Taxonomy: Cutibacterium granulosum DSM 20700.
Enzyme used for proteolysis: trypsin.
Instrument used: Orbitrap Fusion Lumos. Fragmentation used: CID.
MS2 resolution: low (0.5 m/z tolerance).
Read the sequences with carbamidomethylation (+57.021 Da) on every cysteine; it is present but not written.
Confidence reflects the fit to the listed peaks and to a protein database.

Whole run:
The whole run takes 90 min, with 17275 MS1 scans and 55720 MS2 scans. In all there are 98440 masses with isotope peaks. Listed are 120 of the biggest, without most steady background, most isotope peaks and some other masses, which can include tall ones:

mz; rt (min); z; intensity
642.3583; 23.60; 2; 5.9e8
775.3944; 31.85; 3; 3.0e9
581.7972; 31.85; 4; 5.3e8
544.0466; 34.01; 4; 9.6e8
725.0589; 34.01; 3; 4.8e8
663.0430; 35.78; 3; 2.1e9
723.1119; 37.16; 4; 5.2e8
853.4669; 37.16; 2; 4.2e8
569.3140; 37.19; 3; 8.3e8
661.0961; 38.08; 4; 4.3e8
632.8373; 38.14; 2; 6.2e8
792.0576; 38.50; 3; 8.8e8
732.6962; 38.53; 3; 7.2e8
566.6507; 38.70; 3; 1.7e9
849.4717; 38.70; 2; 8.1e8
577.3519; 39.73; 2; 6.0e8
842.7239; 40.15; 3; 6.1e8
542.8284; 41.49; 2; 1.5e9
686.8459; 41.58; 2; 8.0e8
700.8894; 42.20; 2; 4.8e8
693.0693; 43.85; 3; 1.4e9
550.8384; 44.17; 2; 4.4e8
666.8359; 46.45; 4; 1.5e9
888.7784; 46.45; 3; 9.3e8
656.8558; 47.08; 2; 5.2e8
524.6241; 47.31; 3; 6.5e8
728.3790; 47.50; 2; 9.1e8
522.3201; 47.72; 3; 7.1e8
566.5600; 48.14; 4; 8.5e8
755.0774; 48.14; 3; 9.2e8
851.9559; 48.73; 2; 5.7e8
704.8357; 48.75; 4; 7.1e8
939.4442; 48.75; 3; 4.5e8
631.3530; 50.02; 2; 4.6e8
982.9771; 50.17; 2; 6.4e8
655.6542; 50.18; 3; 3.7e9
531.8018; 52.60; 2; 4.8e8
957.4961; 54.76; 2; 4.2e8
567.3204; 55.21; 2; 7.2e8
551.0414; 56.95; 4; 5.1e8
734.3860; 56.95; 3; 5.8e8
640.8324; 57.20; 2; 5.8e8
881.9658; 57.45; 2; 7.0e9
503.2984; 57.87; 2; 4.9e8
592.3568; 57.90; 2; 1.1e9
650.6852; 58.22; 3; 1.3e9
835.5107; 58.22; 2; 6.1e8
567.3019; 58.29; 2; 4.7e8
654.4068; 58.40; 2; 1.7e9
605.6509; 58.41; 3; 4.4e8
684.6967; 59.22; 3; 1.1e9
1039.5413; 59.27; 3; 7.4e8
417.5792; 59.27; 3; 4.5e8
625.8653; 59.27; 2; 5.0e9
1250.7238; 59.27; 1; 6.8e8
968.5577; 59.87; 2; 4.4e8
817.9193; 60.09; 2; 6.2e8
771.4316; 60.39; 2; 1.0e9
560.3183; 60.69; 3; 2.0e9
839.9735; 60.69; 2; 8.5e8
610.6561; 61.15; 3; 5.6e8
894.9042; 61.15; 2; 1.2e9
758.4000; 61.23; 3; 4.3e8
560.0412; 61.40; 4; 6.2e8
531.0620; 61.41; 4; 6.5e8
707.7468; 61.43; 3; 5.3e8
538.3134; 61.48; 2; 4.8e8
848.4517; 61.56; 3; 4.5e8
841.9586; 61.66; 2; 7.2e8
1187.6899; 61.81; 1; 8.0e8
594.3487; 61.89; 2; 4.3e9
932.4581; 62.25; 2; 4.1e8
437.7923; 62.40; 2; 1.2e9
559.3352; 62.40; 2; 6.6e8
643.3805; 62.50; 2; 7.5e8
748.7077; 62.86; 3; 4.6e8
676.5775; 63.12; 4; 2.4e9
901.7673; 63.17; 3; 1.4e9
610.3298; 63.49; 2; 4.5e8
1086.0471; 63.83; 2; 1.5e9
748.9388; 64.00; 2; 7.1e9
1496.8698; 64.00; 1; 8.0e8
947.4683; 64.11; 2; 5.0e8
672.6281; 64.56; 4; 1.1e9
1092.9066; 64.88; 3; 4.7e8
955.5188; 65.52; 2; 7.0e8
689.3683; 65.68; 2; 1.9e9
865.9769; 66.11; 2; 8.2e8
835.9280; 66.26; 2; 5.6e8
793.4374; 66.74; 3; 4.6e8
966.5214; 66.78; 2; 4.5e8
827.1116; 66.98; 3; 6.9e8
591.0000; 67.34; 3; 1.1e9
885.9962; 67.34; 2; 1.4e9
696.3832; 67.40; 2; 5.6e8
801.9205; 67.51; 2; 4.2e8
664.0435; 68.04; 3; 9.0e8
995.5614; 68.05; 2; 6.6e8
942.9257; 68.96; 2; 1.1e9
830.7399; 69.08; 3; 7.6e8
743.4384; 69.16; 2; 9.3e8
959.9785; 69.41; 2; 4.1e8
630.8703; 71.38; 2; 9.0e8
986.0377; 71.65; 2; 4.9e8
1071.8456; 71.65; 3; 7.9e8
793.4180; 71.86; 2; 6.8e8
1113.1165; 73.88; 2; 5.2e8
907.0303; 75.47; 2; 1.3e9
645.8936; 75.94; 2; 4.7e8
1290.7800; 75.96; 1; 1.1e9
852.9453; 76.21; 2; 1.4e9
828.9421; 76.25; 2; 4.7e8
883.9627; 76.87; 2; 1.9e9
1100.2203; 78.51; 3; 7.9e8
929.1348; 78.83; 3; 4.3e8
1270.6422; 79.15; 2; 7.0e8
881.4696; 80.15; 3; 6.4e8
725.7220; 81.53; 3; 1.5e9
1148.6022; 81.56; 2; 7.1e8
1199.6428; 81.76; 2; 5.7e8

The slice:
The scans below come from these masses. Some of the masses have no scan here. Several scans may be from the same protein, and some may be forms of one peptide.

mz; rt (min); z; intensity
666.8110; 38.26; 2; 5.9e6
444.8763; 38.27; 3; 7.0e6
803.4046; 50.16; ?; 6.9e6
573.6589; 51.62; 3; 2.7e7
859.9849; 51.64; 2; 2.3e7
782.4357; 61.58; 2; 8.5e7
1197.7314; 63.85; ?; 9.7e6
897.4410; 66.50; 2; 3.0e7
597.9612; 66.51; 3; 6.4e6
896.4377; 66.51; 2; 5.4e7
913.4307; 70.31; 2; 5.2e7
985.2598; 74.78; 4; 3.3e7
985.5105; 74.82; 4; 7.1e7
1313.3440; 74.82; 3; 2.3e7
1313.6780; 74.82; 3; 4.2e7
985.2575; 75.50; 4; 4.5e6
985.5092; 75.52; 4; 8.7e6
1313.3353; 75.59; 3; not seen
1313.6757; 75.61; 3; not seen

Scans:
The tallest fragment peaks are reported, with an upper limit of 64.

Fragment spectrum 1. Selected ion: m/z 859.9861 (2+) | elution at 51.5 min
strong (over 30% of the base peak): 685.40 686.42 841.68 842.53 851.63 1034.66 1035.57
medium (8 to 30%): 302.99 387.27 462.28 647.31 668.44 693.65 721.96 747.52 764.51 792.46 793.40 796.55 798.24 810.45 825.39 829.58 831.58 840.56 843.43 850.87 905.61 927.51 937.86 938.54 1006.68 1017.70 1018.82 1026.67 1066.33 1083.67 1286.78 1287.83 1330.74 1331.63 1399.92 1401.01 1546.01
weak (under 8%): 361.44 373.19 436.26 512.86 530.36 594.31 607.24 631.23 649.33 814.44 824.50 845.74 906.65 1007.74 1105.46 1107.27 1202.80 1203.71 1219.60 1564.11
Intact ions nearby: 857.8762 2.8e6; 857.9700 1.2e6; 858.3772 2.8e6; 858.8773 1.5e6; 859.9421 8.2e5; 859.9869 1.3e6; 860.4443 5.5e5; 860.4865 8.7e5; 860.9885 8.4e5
Possible identities:
* RYLPYVIEPAAGLTR | 99%
Source protein: Glycine--tRNA ligase (glyQS, U1GP05)
Annotation:
ion	m/z
y7+	685.40
b8+	1034.66
b8+ isotope	1035.57
y7+ isotope	686.42
y12+	1286.78
b6+	792.46
precursor-H2O++	850.87
b7+	905.61
y9+	927.51
b12+	1330.74
y10+	1026.67
b12+ isotope	1331.63
y13+ isotope	1401.01
y12+ isotope	1287.83
y13+	1399.92
y8-H2O+	796.55
y7-NH3+	668.44
a6+	764.51
b7+ isotope	906.65
b4+	530.36
y8+	814.44
b10+	1202.80

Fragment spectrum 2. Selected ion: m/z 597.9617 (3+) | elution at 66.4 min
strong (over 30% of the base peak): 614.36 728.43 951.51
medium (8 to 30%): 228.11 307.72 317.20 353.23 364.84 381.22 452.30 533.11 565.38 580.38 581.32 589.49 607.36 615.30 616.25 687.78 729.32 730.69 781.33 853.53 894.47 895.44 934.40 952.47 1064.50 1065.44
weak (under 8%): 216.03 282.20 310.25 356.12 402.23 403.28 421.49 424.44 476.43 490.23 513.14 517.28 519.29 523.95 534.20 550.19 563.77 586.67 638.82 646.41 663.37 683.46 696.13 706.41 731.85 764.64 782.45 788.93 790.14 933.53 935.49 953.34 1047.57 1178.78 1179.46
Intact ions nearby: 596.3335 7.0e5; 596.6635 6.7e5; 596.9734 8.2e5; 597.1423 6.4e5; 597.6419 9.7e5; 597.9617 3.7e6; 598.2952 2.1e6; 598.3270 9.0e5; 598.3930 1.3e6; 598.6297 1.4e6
Possible identities:
* TNWYTDLGINPDNLR | 99%
Source protein: Glycine--tRNA ligase (glyQS, U1GP05)
Annotation:
ion	m/z
y5+	614.36
y6+	728.43
b8+	951.51
b9++	533.11
y5+ isotope	615.30
y6+ isotope	729.32
b8+ isotope	952.47
y6++	364.84
y5++	307.72
b9+	1064.50
b6+	781.33
b4+	565.38
b7+	894.47
b8-NH3+	934.40
y7++	421.49
b8-H2O+	933.53
y10++	563.77
b2+	216.03
y4+	517.28
y13++	788.93
b8++	476.43
b8-NH3+ isotope	935.49
b6+ isotope	782.45
b9-NH3+	1047.57
b9-H2O++	523.95

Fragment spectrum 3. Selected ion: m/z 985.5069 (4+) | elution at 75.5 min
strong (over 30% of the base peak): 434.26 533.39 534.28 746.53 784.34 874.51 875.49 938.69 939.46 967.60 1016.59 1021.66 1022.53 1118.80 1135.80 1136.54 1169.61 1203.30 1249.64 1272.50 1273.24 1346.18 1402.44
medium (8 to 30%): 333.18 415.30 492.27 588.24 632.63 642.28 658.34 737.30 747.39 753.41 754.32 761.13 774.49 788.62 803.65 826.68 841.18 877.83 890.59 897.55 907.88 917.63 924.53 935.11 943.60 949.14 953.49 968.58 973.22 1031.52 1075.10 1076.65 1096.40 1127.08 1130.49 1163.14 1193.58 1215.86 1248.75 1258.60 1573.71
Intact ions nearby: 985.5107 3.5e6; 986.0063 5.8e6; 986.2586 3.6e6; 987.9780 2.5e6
Possible identities: unassigned

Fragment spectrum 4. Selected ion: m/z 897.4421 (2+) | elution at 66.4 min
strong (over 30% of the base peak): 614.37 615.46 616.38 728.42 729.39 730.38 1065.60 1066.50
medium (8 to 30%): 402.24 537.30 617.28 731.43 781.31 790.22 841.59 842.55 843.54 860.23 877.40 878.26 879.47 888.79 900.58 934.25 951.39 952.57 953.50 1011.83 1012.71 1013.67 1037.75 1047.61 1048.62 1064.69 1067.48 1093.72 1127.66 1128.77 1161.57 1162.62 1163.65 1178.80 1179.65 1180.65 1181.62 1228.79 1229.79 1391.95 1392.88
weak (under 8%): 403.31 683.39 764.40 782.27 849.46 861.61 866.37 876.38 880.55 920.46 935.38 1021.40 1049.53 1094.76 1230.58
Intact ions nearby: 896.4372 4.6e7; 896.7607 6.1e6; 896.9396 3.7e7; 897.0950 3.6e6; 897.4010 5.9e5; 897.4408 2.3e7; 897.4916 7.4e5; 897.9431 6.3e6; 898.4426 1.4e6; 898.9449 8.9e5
Possible identities:
* TN(+0.98)WYTDLGINPDNLR via the M+1 peak | 40%
* TNWYTDLGIN(+0.98)PDNLR via the M+1 peak | 30%
* TNWYTDLGINPDN(+0.98)LR via the M+1 peak | 10%
* TNWYTDLGINPDNLR via the M+2 peak | 5%
Source protein: Glycine--tRNA ligase (glyQS, U1GP05)
Annotation, taking the likeliest candidate:
ion	m/z
y6+	728.42
y5+	614.37
b9+	1065.60
y3+	402.24
b10+	1179.65
b9-NH3+	1048.62
b10+ isotope	1180.65
b7-H2O+	877.40
b9-H2O+	1047.61
b10-NH3+	1162.62
b10-NH3+ isotope	1163.65
b8+	952.57
b10-H2O+	1161.57
y7+	841.59
b8+ isotope	953.50
b6-H2O+	764.40
b9-NH3+ isotope	1049.53

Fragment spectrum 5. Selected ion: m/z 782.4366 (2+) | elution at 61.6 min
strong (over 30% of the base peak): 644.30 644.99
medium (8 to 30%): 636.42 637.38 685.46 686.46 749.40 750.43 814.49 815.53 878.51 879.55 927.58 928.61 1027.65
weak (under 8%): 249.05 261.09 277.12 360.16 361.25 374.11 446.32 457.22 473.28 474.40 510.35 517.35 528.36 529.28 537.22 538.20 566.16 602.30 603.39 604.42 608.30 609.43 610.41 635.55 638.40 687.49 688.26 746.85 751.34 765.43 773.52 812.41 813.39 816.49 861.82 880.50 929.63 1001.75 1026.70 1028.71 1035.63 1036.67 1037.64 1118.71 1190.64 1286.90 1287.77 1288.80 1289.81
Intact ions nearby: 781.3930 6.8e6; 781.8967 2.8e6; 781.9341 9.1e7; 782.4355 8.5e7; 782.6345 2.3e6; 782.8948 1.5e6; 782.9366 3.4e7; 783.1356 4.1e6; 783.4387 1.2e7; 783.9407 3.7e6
Possible identities:
* YLPYVIEPAAGLTR via the M+1 peak | 99%
Source protein: Glycine--tRNA ligase (glyQS, U1GP05)
Annotation:
ion	m/z
y12++	644.30
y7+	685.46
y9+	927.58
b5+	636.42
y8+	814.49
b6+	749.40
b7+	878.51
b12+	1287.77
b12+ isotope	1288.80
b2+	277.12
y10+	1026.70
y4+	446.32
a5+	608.30
b4+	537.22
y5+	517.35

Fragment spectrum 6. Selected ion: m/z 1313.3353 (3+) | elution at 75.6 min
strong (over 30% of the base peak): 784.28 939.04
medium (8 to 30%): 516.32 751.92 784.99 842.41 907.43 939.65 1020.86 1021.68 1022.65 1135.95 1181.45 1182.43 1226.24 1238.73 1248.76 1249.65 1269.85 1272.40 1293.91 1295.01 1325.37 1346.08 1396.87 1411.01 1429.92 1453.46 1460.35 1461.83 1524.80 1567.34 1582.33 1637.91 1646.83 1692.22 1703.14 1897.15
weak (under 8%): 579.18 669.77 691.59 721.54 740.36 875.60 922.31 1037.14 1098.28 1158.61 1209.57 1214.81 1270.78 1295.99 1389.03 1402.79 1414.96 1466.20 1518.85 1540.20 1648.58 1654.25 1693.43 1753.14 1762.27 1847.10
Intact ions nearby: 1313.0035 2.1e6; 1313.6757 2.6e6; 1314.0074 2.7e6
Possible identities:
* TYLGVIEDESGLHYLRPETAQGIFINFQNVVTSAR | 90%
Source protein: Glycine--tRNA ligase (glyQS, U1GP05)
Annotation:
ion	m/z
y21++	1181.45
y30++	1703.14
y11+	1248.76
b24++	1346.08
y9+	1021.68
b23++	1272.40
y11+ isotope	1249.65
y30+++ or b30+++	1135.95
b5-H2O+ or y5-NH3+	516.32
y22+++	842.41
y9+ isotope	1022.65
b18++	1037.14

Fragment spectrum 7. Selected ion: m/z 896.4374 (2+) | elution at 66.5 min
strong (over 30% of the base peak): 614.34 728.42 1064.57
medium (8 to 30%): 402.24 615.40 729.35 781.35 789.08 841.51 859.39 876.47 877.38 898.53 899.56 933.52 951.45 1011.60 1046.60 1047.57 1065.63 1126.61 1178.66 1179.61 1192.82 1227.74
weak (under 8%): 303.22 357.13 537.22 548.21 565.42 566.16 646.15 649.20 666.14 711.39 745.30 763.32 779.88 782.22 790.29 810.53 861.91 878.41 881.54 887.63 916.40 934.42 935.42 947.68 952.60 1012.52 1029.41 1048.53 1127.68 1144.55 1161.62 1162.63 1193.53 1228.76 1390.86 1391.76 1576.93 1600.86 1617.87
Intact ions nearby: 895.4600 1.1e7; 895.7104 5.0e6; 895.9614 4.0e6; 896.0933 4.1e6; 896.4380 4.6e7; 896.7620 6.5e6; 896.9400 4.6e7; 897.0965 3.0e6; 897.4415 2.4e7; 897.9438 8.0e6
The same neutral mass as scan 2, in a different charge state and at about the same time. The peaks in common include that scan's b4+, b6+, b8+, b9+, y5+, y6+ and y13++.
Possible identities:
* TNWYTDLGINPDNLR | 99%
Source protein: Glycine--tRNA ligase (glyQS, U1GP05)
Annotation:
ion	m/z
y6+	728.42
y5+	614.34
b9+	1064.57
b10+	1178.66
b3+ or y3+	402.24
b9-NH3+	1047.57
y7+	841.51
b7-NH3+	877.38
y9+	1011.60
y11+	1227.74
b9+ isotope	1065.63
y6+ isotope	729.35
b7-H2O+	876.47
y13++	789.08
y8+	898.53
b6+	781.35
y10+	1126.61
b8+	951.45
b8-H2O+	933.52
b10+ isotope	1179.61
y8+ isotope	899.56
y5+ isotope	615.40
b9-H2O+	1046.60
b7-NH3+ isotope	878.41
b10-NH3+	1161.62
a4+	537.22
b8+ isotope	952.60
b4+	565.42
precursor-H2O++	887.63
y11+ isotope	1228.76
y8-NH3+	881.54
b10-NH3+ isotope	1162.63
y10+ isotope	1127.68
b5-NH3+	649.20
y9+ isotope	1012.52
b6-H2O+	763.32
y6-NH3+	711.39
b14+	1617.87
b4-NH3+	548.21
b14-NH3+	1600.86
y13+	1576.93
b9-NH3+ isotope	1048.53
b6+ isotope	782.22

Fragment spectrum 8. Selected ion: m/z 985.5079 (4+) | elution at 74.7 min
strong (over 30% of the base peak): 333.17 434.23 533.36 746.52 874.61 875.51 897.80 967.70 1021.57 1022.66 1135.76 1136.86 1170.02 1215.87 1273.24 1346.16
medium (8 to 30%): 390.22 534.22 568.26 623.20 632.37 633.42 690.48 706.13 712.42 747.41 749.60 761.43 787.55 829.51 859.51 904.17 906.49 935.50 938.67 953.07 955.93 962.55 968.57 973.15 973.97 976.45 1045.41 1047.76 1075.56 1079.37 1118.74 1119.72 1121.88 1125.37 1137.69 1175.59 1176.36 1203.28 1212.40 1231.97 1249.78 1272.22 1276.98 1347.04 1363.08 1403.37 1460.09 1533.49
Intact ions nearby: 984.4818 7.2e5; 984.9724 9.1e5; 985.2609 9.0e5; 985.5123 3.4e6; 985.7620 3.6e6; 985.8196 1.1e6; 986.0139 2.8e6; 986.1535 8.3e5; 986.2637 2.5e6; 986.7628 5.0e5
Possible identities:
* TYLGVIEDESGLHYLR(+0.98)PETAQGIFINFQNVVTSAR | 25%
* TYLGVIEDESGLHYLRPETAQGIFIN(+0.98)FQNVVTSAR | 20%
* TYLGVIEDESGLHYLRPETAQ(+0.98)GIFINFQNVVTSAR | 15%
* TYLGVIEDESGLHYLRPETAQGIFINFQN(+0.98)VVTSAR | 10%
Source protein: Glycine--tRNA ligase (glyQS, U1GP05), if the peptide is right
Annotation, taking the likeliest candidate:
ion	m/z
y4+	434.23
y5+	533.36
y10+	1135.76
y7+	746.52
y8+	874.61
y9+	1021.57
y8+ isotope	875.51
b22++	1215.87
b24++	1346.16
b24+++	897.80
y3+	333.17
y6+	632.37
b32+++	1203.28
y7+ isotope	747.41
y5+ isotope	534.22
b17++	973.15
y20++	1125.37
y6+ isotope	633.42
b26++ or y26++	1460.09
b27++	1533.49
b20+++	749.60

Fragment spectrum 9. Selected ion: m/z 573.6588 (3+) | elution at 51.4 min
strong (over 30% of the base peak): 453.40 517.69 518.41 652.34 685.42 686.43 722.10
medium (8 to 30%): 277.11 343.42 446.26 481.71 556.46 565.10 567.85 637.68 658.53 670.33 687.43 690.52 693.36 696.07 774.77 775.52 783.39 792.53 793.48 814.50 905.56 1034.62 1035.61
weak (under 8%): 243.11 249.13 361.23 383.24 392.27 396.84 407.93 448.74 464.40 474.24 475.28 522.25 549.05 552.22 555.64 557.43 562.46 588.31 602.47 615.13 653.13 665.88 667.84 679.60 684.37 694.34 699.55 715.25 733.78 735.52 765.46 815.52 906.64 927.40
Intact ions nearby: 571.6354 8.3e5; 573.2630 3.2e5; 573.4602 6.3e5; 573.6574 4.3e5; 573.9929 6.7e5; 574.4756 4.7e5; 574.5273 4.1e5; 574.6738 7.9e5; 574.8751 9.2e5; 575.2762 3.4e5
Same neutral mass as scan 1, in a different charge state and at about the same time. Recurring here: scan 1's b6+, b7+, b8+, y7+ and y8+.
Possible identities:
* RYLPYVIEPAAGLTR | 99%
Source protein: Glycine--tRNA ligase (glyQS, U1GP05)
Annotation:
ion	m/z
y7+	685.42
b8++	517.69
y7+ isotope	686.43
b7++	453.40
b13++	722.10
y7++	343.42
b6+	792.53
b8+	1034.62
b11++	637.68
y4+	446.26
b6+ isotope	793.48
precursor-H2O+++	567.85
y8+	814.50
b7+	905.56
b6-NH3+	775.52
b8+ isotope	1035.61
b5+	693.36
y6+	588.31
y8+ isotope	815.52
b6++	396.84
b7+ isotope	906.64
y8++	407.93
b5+ isotope	694.34
b12++	665.88
y9++	464.40

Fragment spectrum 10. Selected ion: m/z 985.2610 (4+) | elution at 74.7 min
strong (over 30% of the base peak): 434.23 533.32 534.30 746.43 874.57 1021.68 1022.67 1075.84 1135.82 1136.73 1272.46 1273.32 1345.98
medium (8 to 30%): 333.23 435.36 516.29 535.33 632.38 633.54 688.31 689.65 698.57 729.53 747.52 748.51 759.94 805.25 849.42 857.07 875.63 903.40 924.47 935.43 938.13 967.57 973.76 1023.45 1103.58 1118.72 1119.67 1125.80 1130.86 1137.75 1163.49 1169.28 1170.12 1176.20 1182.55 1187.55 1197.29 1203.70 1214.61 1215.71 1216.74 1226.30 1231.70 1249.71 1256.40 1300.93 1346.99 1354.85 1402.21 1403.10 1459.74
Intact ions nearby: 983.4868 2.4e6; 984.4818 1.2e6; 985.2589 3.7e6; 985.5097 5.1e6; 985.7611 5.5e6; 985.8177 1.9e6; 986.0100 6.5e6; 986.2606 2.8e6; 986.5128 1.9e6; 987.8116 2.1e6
Same neutral mass as scan 6, at another charge. Recurring here: that scan's b23++, b24++ and y9+.
Possible identities:
* TYLGVIEDESGLHYLRPETAQGIFINFQNVVTSAR | 90%
Source protein: Glycine--tRNA ligase (glyQS, U1GP05)
Annotation:
ion	m/z
b23++	1272.46
y4+	434.23
y8+	874.57
y5+	533.32
y7+	746.43
y9+	1021.68
b24++	1345.98
y9+ isotope	1022.67
y7+ isotope	747.52
y6+	632.38
y3+	333.23
y8+ isotope	875.63
b25+++	935.43
y11-NH3+ or b33+++	1231.70
y4+ isotope	435.36
b5-H2O+ or y5-NH3+	516.29
b22++	1215.71
y6+ isotope	633.54
b25++	1402.21
y12++	698.57

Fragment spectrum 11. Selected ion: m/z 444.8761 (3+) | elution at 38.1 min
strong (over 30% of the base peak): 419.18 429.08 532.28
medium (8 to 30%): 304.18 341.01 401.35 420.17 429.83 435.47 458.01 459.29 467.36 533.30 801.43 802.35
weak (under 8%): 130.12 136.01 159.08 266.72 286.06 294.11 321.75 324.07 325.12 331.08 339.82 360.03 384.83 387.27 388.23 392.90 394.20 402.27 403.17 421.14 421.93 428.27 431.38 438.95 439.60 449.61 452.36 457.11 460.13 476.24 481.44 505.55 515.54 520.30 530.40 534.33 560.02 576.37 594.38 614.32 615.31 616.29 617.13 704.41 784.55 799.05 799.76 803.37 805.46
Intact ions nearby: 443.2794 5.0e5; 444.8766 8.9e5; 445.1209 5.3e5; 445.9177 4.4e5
Possible identities:
* WHQYWIDER | 99%
Source protein: Glycine--tRNA ligase (glyQS, U1GP05)
Annotation:
ion	m/z
y4+	532.28
y3+	419.18
b5++	401.35
b6++	458.01
b5+	801.43
y4+ isotope	533.30
y3+ isotope	420.17
y2+	304.18
b4+	615.31
y4++	266.72
b2+	324.07
b3+	452.36

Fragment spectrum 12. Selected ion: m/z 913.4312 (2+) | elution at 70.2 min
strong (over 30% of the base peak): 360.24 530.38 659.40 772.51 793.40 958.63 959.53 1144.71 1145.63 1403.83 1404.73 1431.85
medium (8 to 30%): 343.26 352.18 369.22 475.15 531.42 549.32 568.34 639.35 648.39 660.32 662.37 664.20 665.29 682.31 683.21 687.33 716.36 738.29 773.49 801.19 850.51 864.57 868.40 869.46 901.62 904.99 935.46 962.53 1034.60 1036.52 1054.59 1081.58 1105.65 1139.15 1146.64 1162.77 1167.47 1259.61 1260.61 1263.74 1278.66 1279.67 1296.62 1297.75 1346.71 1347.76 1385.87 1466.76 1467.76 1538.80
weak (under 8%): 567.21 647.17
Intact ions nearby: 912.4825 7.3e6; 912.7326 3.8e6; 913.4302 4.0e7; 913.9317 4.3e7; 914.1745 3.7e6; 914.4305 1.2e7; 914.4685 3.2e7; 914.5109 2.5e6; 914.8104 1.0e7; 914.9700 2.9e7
Possible identities:
* FGFAGSDWGELEGIANR | 99%
Source protein: Glycine--tRNA ligase (glyQS, U1GP05)
Annotation:
ion	m/z
y9+	958.63
y5+	530.38
y10+	1144.71
y6+	659.40
y7+	772.51
y3+	360.24
y9+ isotope	959.53
y10+ isotope	1145.63
y13+ isotope	1404.73
y13+	1403.83
y12+	1346.71
b7+	682.31
b12+	1296.62
y7+ isotope	773.49
y11+	1259.61
y5+ isotope	531.42
b14+	1466.76
b8-H2O+	850.51
b12+ isotope	1297.75
b3+	352.18
y6+ isotope	660.32
y8+	901.62
y12+ isotope	1347.76
b8+	868.40
b10+	1054.59
b11+	1167.47
b10-H2O+	1036.52
b7+ isotope	683.21
y3-NH3+	343.26
b12-H2O+	1278.66
b6-H2O+	549.32
b8+ isotope	869.46
b12-H2O+ isotope	1279.67
b6+	567.21

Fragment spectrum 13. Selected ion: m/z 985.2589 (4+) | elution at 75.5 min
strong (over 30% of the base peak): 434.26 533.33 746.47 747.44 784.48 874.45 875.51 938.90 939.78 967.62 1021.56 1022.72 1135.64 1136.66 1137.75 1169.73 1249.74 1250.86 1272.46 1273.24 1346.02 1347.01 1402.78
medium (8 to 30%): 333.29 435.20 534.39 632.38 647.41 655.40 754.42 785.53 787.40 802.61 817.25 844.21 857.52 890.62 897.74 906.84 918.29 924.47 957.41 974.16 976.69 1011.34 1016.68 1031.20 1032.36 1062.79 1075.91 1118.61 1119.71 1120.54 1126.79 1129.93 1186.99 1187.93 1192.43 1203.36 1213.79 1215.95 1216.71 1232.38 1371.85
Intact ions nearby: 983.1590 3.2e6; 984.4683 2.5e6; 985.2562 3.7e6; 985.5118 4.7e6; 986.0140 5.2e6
The same precursor as scan 10. The peaks in common include that scan's b24++, y3+, y4+, y5+, y6+, y7+, y8+ and y9+.
Possible identities:
* TYLGVIEDESGLHYLRPETAQGIFINFQNVVTSAR | 99%
Source protein: Glycine--tRNA ligase (glyQS, U1GP05)
Annotation:
ion	m/z
y4+	434.26
b23++	1272.46
b24++	1346.02
y8+	874.45
y5+	533.33
y7+	746.47
y9+	1021.56
y10+	1135.64
y7+ isotope	747.44
y8+ isotope	875.51
b22++	1215.95
y3+	333.29
y32+++	1187.93
y8-NH3+	857.52
b6+	647.41
y10-NH3+	1118.61
b24+++	897.74
y6+	632.38

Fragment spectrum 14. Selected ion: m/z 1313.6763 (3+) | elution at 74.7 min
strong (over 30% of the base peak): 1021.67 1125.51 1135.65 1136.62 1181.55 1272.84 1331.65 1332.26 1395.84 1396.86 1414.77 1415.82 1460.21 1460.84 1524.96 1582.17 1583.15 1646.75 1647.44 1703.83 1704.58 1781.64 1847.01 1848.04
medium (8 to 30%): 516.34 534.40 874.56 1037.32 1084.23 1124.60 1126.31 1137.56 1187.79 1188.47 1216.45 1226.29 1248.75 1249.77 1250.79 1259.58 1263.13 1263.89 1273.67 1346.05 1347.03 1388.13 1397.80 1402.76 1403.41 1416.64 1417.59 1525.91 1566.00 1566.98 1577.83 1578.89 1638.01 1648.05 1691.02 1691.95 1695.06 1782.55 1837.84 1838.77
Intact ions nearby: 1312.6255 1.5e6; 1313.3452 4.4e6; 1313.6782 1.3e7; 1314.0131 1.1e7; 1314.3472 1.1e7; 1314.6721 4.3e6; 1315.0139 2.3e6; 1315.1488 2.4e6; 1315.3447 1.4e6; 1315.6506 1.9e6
Against scan 10, this peptide measures about 0.99 Da heavier. The peaks in common include scan 10's b23++, b24++, y8+ and y9+.
Possible identities:
* TYLGVIEDESGLHYLRPETAQ(+0.98)GIFINFQNVVTSAR | 85%
Source protein: Glycine--tRNA ligase (glyQS, U1GP05)
Annotation:
ion	m/z
b30++ or y30++	1703.83
y12+	1395.84
y23++	1331.65
y12+ isotope	1396.86
y10+	1135.65
y27++	1524.96
y29++	1646.75
y26++ or b26++	1460.21
y10+ isotope	1136.62
y20++	1125.51
y9+	1021.67
b23++	1272.84
y32++	1781.64
y28++	1582.17
b13+ isotope	1415.82
b16+	1847.01
b16+ isotope	1848.04
y21++	1181.55
b13+	1414.77
b21++	1187.79
b15+	1691.02
y8+	874.56
y22++	1263.13
y11+	1248.75
b24++	1346.05
b15+ isotope	1691.95
b14+ isotope	1578.89
b22++	1216.45
b14+	1577.83
b5-H2O+ or y5-NH3+	516.34
y14+	1566.00
b25++	1402.76
b18++	1037.32
b5+	534.40
y24++	1388.13
y29-H2O++	1638.01

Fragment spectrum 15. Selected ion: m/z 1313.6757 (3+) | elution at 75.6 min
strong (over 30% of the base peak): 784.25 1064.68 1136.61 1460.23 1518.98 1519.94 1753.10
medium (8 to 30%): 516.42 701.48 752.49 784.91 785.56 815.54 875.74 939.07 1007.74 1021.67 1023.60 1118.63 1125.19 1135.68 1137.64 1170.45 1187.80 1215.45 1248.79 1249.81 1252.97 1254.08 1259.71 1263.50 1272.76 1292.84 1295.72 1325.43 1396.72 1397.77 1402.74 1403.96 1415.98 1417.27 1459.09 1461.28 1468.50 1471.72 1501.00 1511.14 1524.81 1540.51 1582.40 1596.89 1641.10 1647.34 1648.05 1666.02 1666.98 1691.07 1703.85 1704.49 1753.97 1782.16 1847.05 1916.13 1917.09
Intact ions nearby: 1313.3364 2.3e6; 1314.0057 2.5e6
Possible identities:
* TYLGVIEDESGLHYLRPETAQ(+0.98)GIFINFQNVVTSAR | 15%
* TYLGVIEDESGLHYLRPETAQGIFINFQN(+0.98)VVTSAR | 10%
* TYLGVIEDESGLHYLRPETAQGIFIN(+0.98)FQNVVTSAR | 5%
Source protein: Glycine--tRNA ligase (glyQS, U1GP05), if the peptide is right
Annotation, taking the likeliest candidate:
ion	m/z
y31++	1753.10
y26++ or b26++	1460.23
b30+++ or a11+	1136.61
y10+	1135.68
y20++	1125.19
y9+	1021.67
y28++	1582.40
y22++ or b23-H2O++	1263.50
b13-H2O+	1396.72
b30++ or y30++	1703.85
b23++	1272.76
b25++	1402.74
b12-H2O+	1259.71
y10-NH3+	1118.63
b16+	1847.05
y11+	1248.79
b5-H2O+ or y5-NH3+	516.42
b13-H2O+ isotope	1397.77
b21++	1187.80

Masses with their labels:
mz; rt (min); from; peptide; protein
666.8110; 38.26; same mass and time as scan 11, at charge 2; WHQYWIDER; glyQS
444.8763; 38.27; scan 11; WHQYWIDER; glyQS
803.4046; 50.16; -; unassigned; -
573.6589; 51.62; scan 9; RYLPYVIEPAAGLTR; glyQS
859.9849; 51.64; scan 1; RYLPYVIEPAAGLTR; glyQS
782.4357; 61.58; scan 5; YLPYVIEPAAGLTR via the M+1 peak; glyQS
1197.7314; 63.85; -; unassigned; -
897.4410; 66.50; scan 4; TN(+0.98)WYTDLGINPDNLR via the M+1 peak (uncertain); glyQS
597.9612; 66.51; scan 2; TNWYTDLGINPDNLR; glyQS
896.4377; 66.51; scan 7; TNWYTDLGINPDNLR; glyQS
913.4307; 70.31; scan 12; FGFAGSDWGELEGIANR; glyQS
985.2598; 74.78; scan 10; TYLGVIEDESGLHYLRPETAQGIFINFQNVVTSAR; glyQS
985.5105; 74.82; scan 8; TYLGVIEDESGLHYLR(+0.98)PETAQGIFINFQNVVTSAR (only a guess); glyQS, if the peptide is right
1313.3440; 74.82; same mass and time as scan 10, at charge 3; TYLGVIEDESGLHYLRPETAQGIFINFQNVVTSAR; glyQS
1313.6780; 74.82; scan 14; TYLGVIEDESGLHYLRPETAQ(+0.98)GIFINFQNVVTSAR; glyQS
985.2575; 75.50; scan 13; TYLGVIEDESGLHYLRPETAQGIFINFQNVVTSAR; glyQS
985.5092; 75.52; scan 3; unassigned; -
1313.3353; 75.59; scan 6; TYLGVIEDESGLHYLRPETAQGIFINFQNVVTSAR; glyQS
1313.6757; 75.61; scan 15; TYLGVIEDESGLHYLRPETAQ(+0.98)GIFINFQNVVTSAR (only a guess); glyQS, if the peptide is right

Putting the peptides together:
- Scans 1, 2, 4, 5, 6, 7, 9, 10, 11, 12, 13 and 14: 6 peptides of Glycine--tRNA ligase (glyQS, U1GP05). These scans cover residues 148-182, 229-252, 275-291 and 317-331 of its 463 residues. Scans 8 and 15 may belong here too.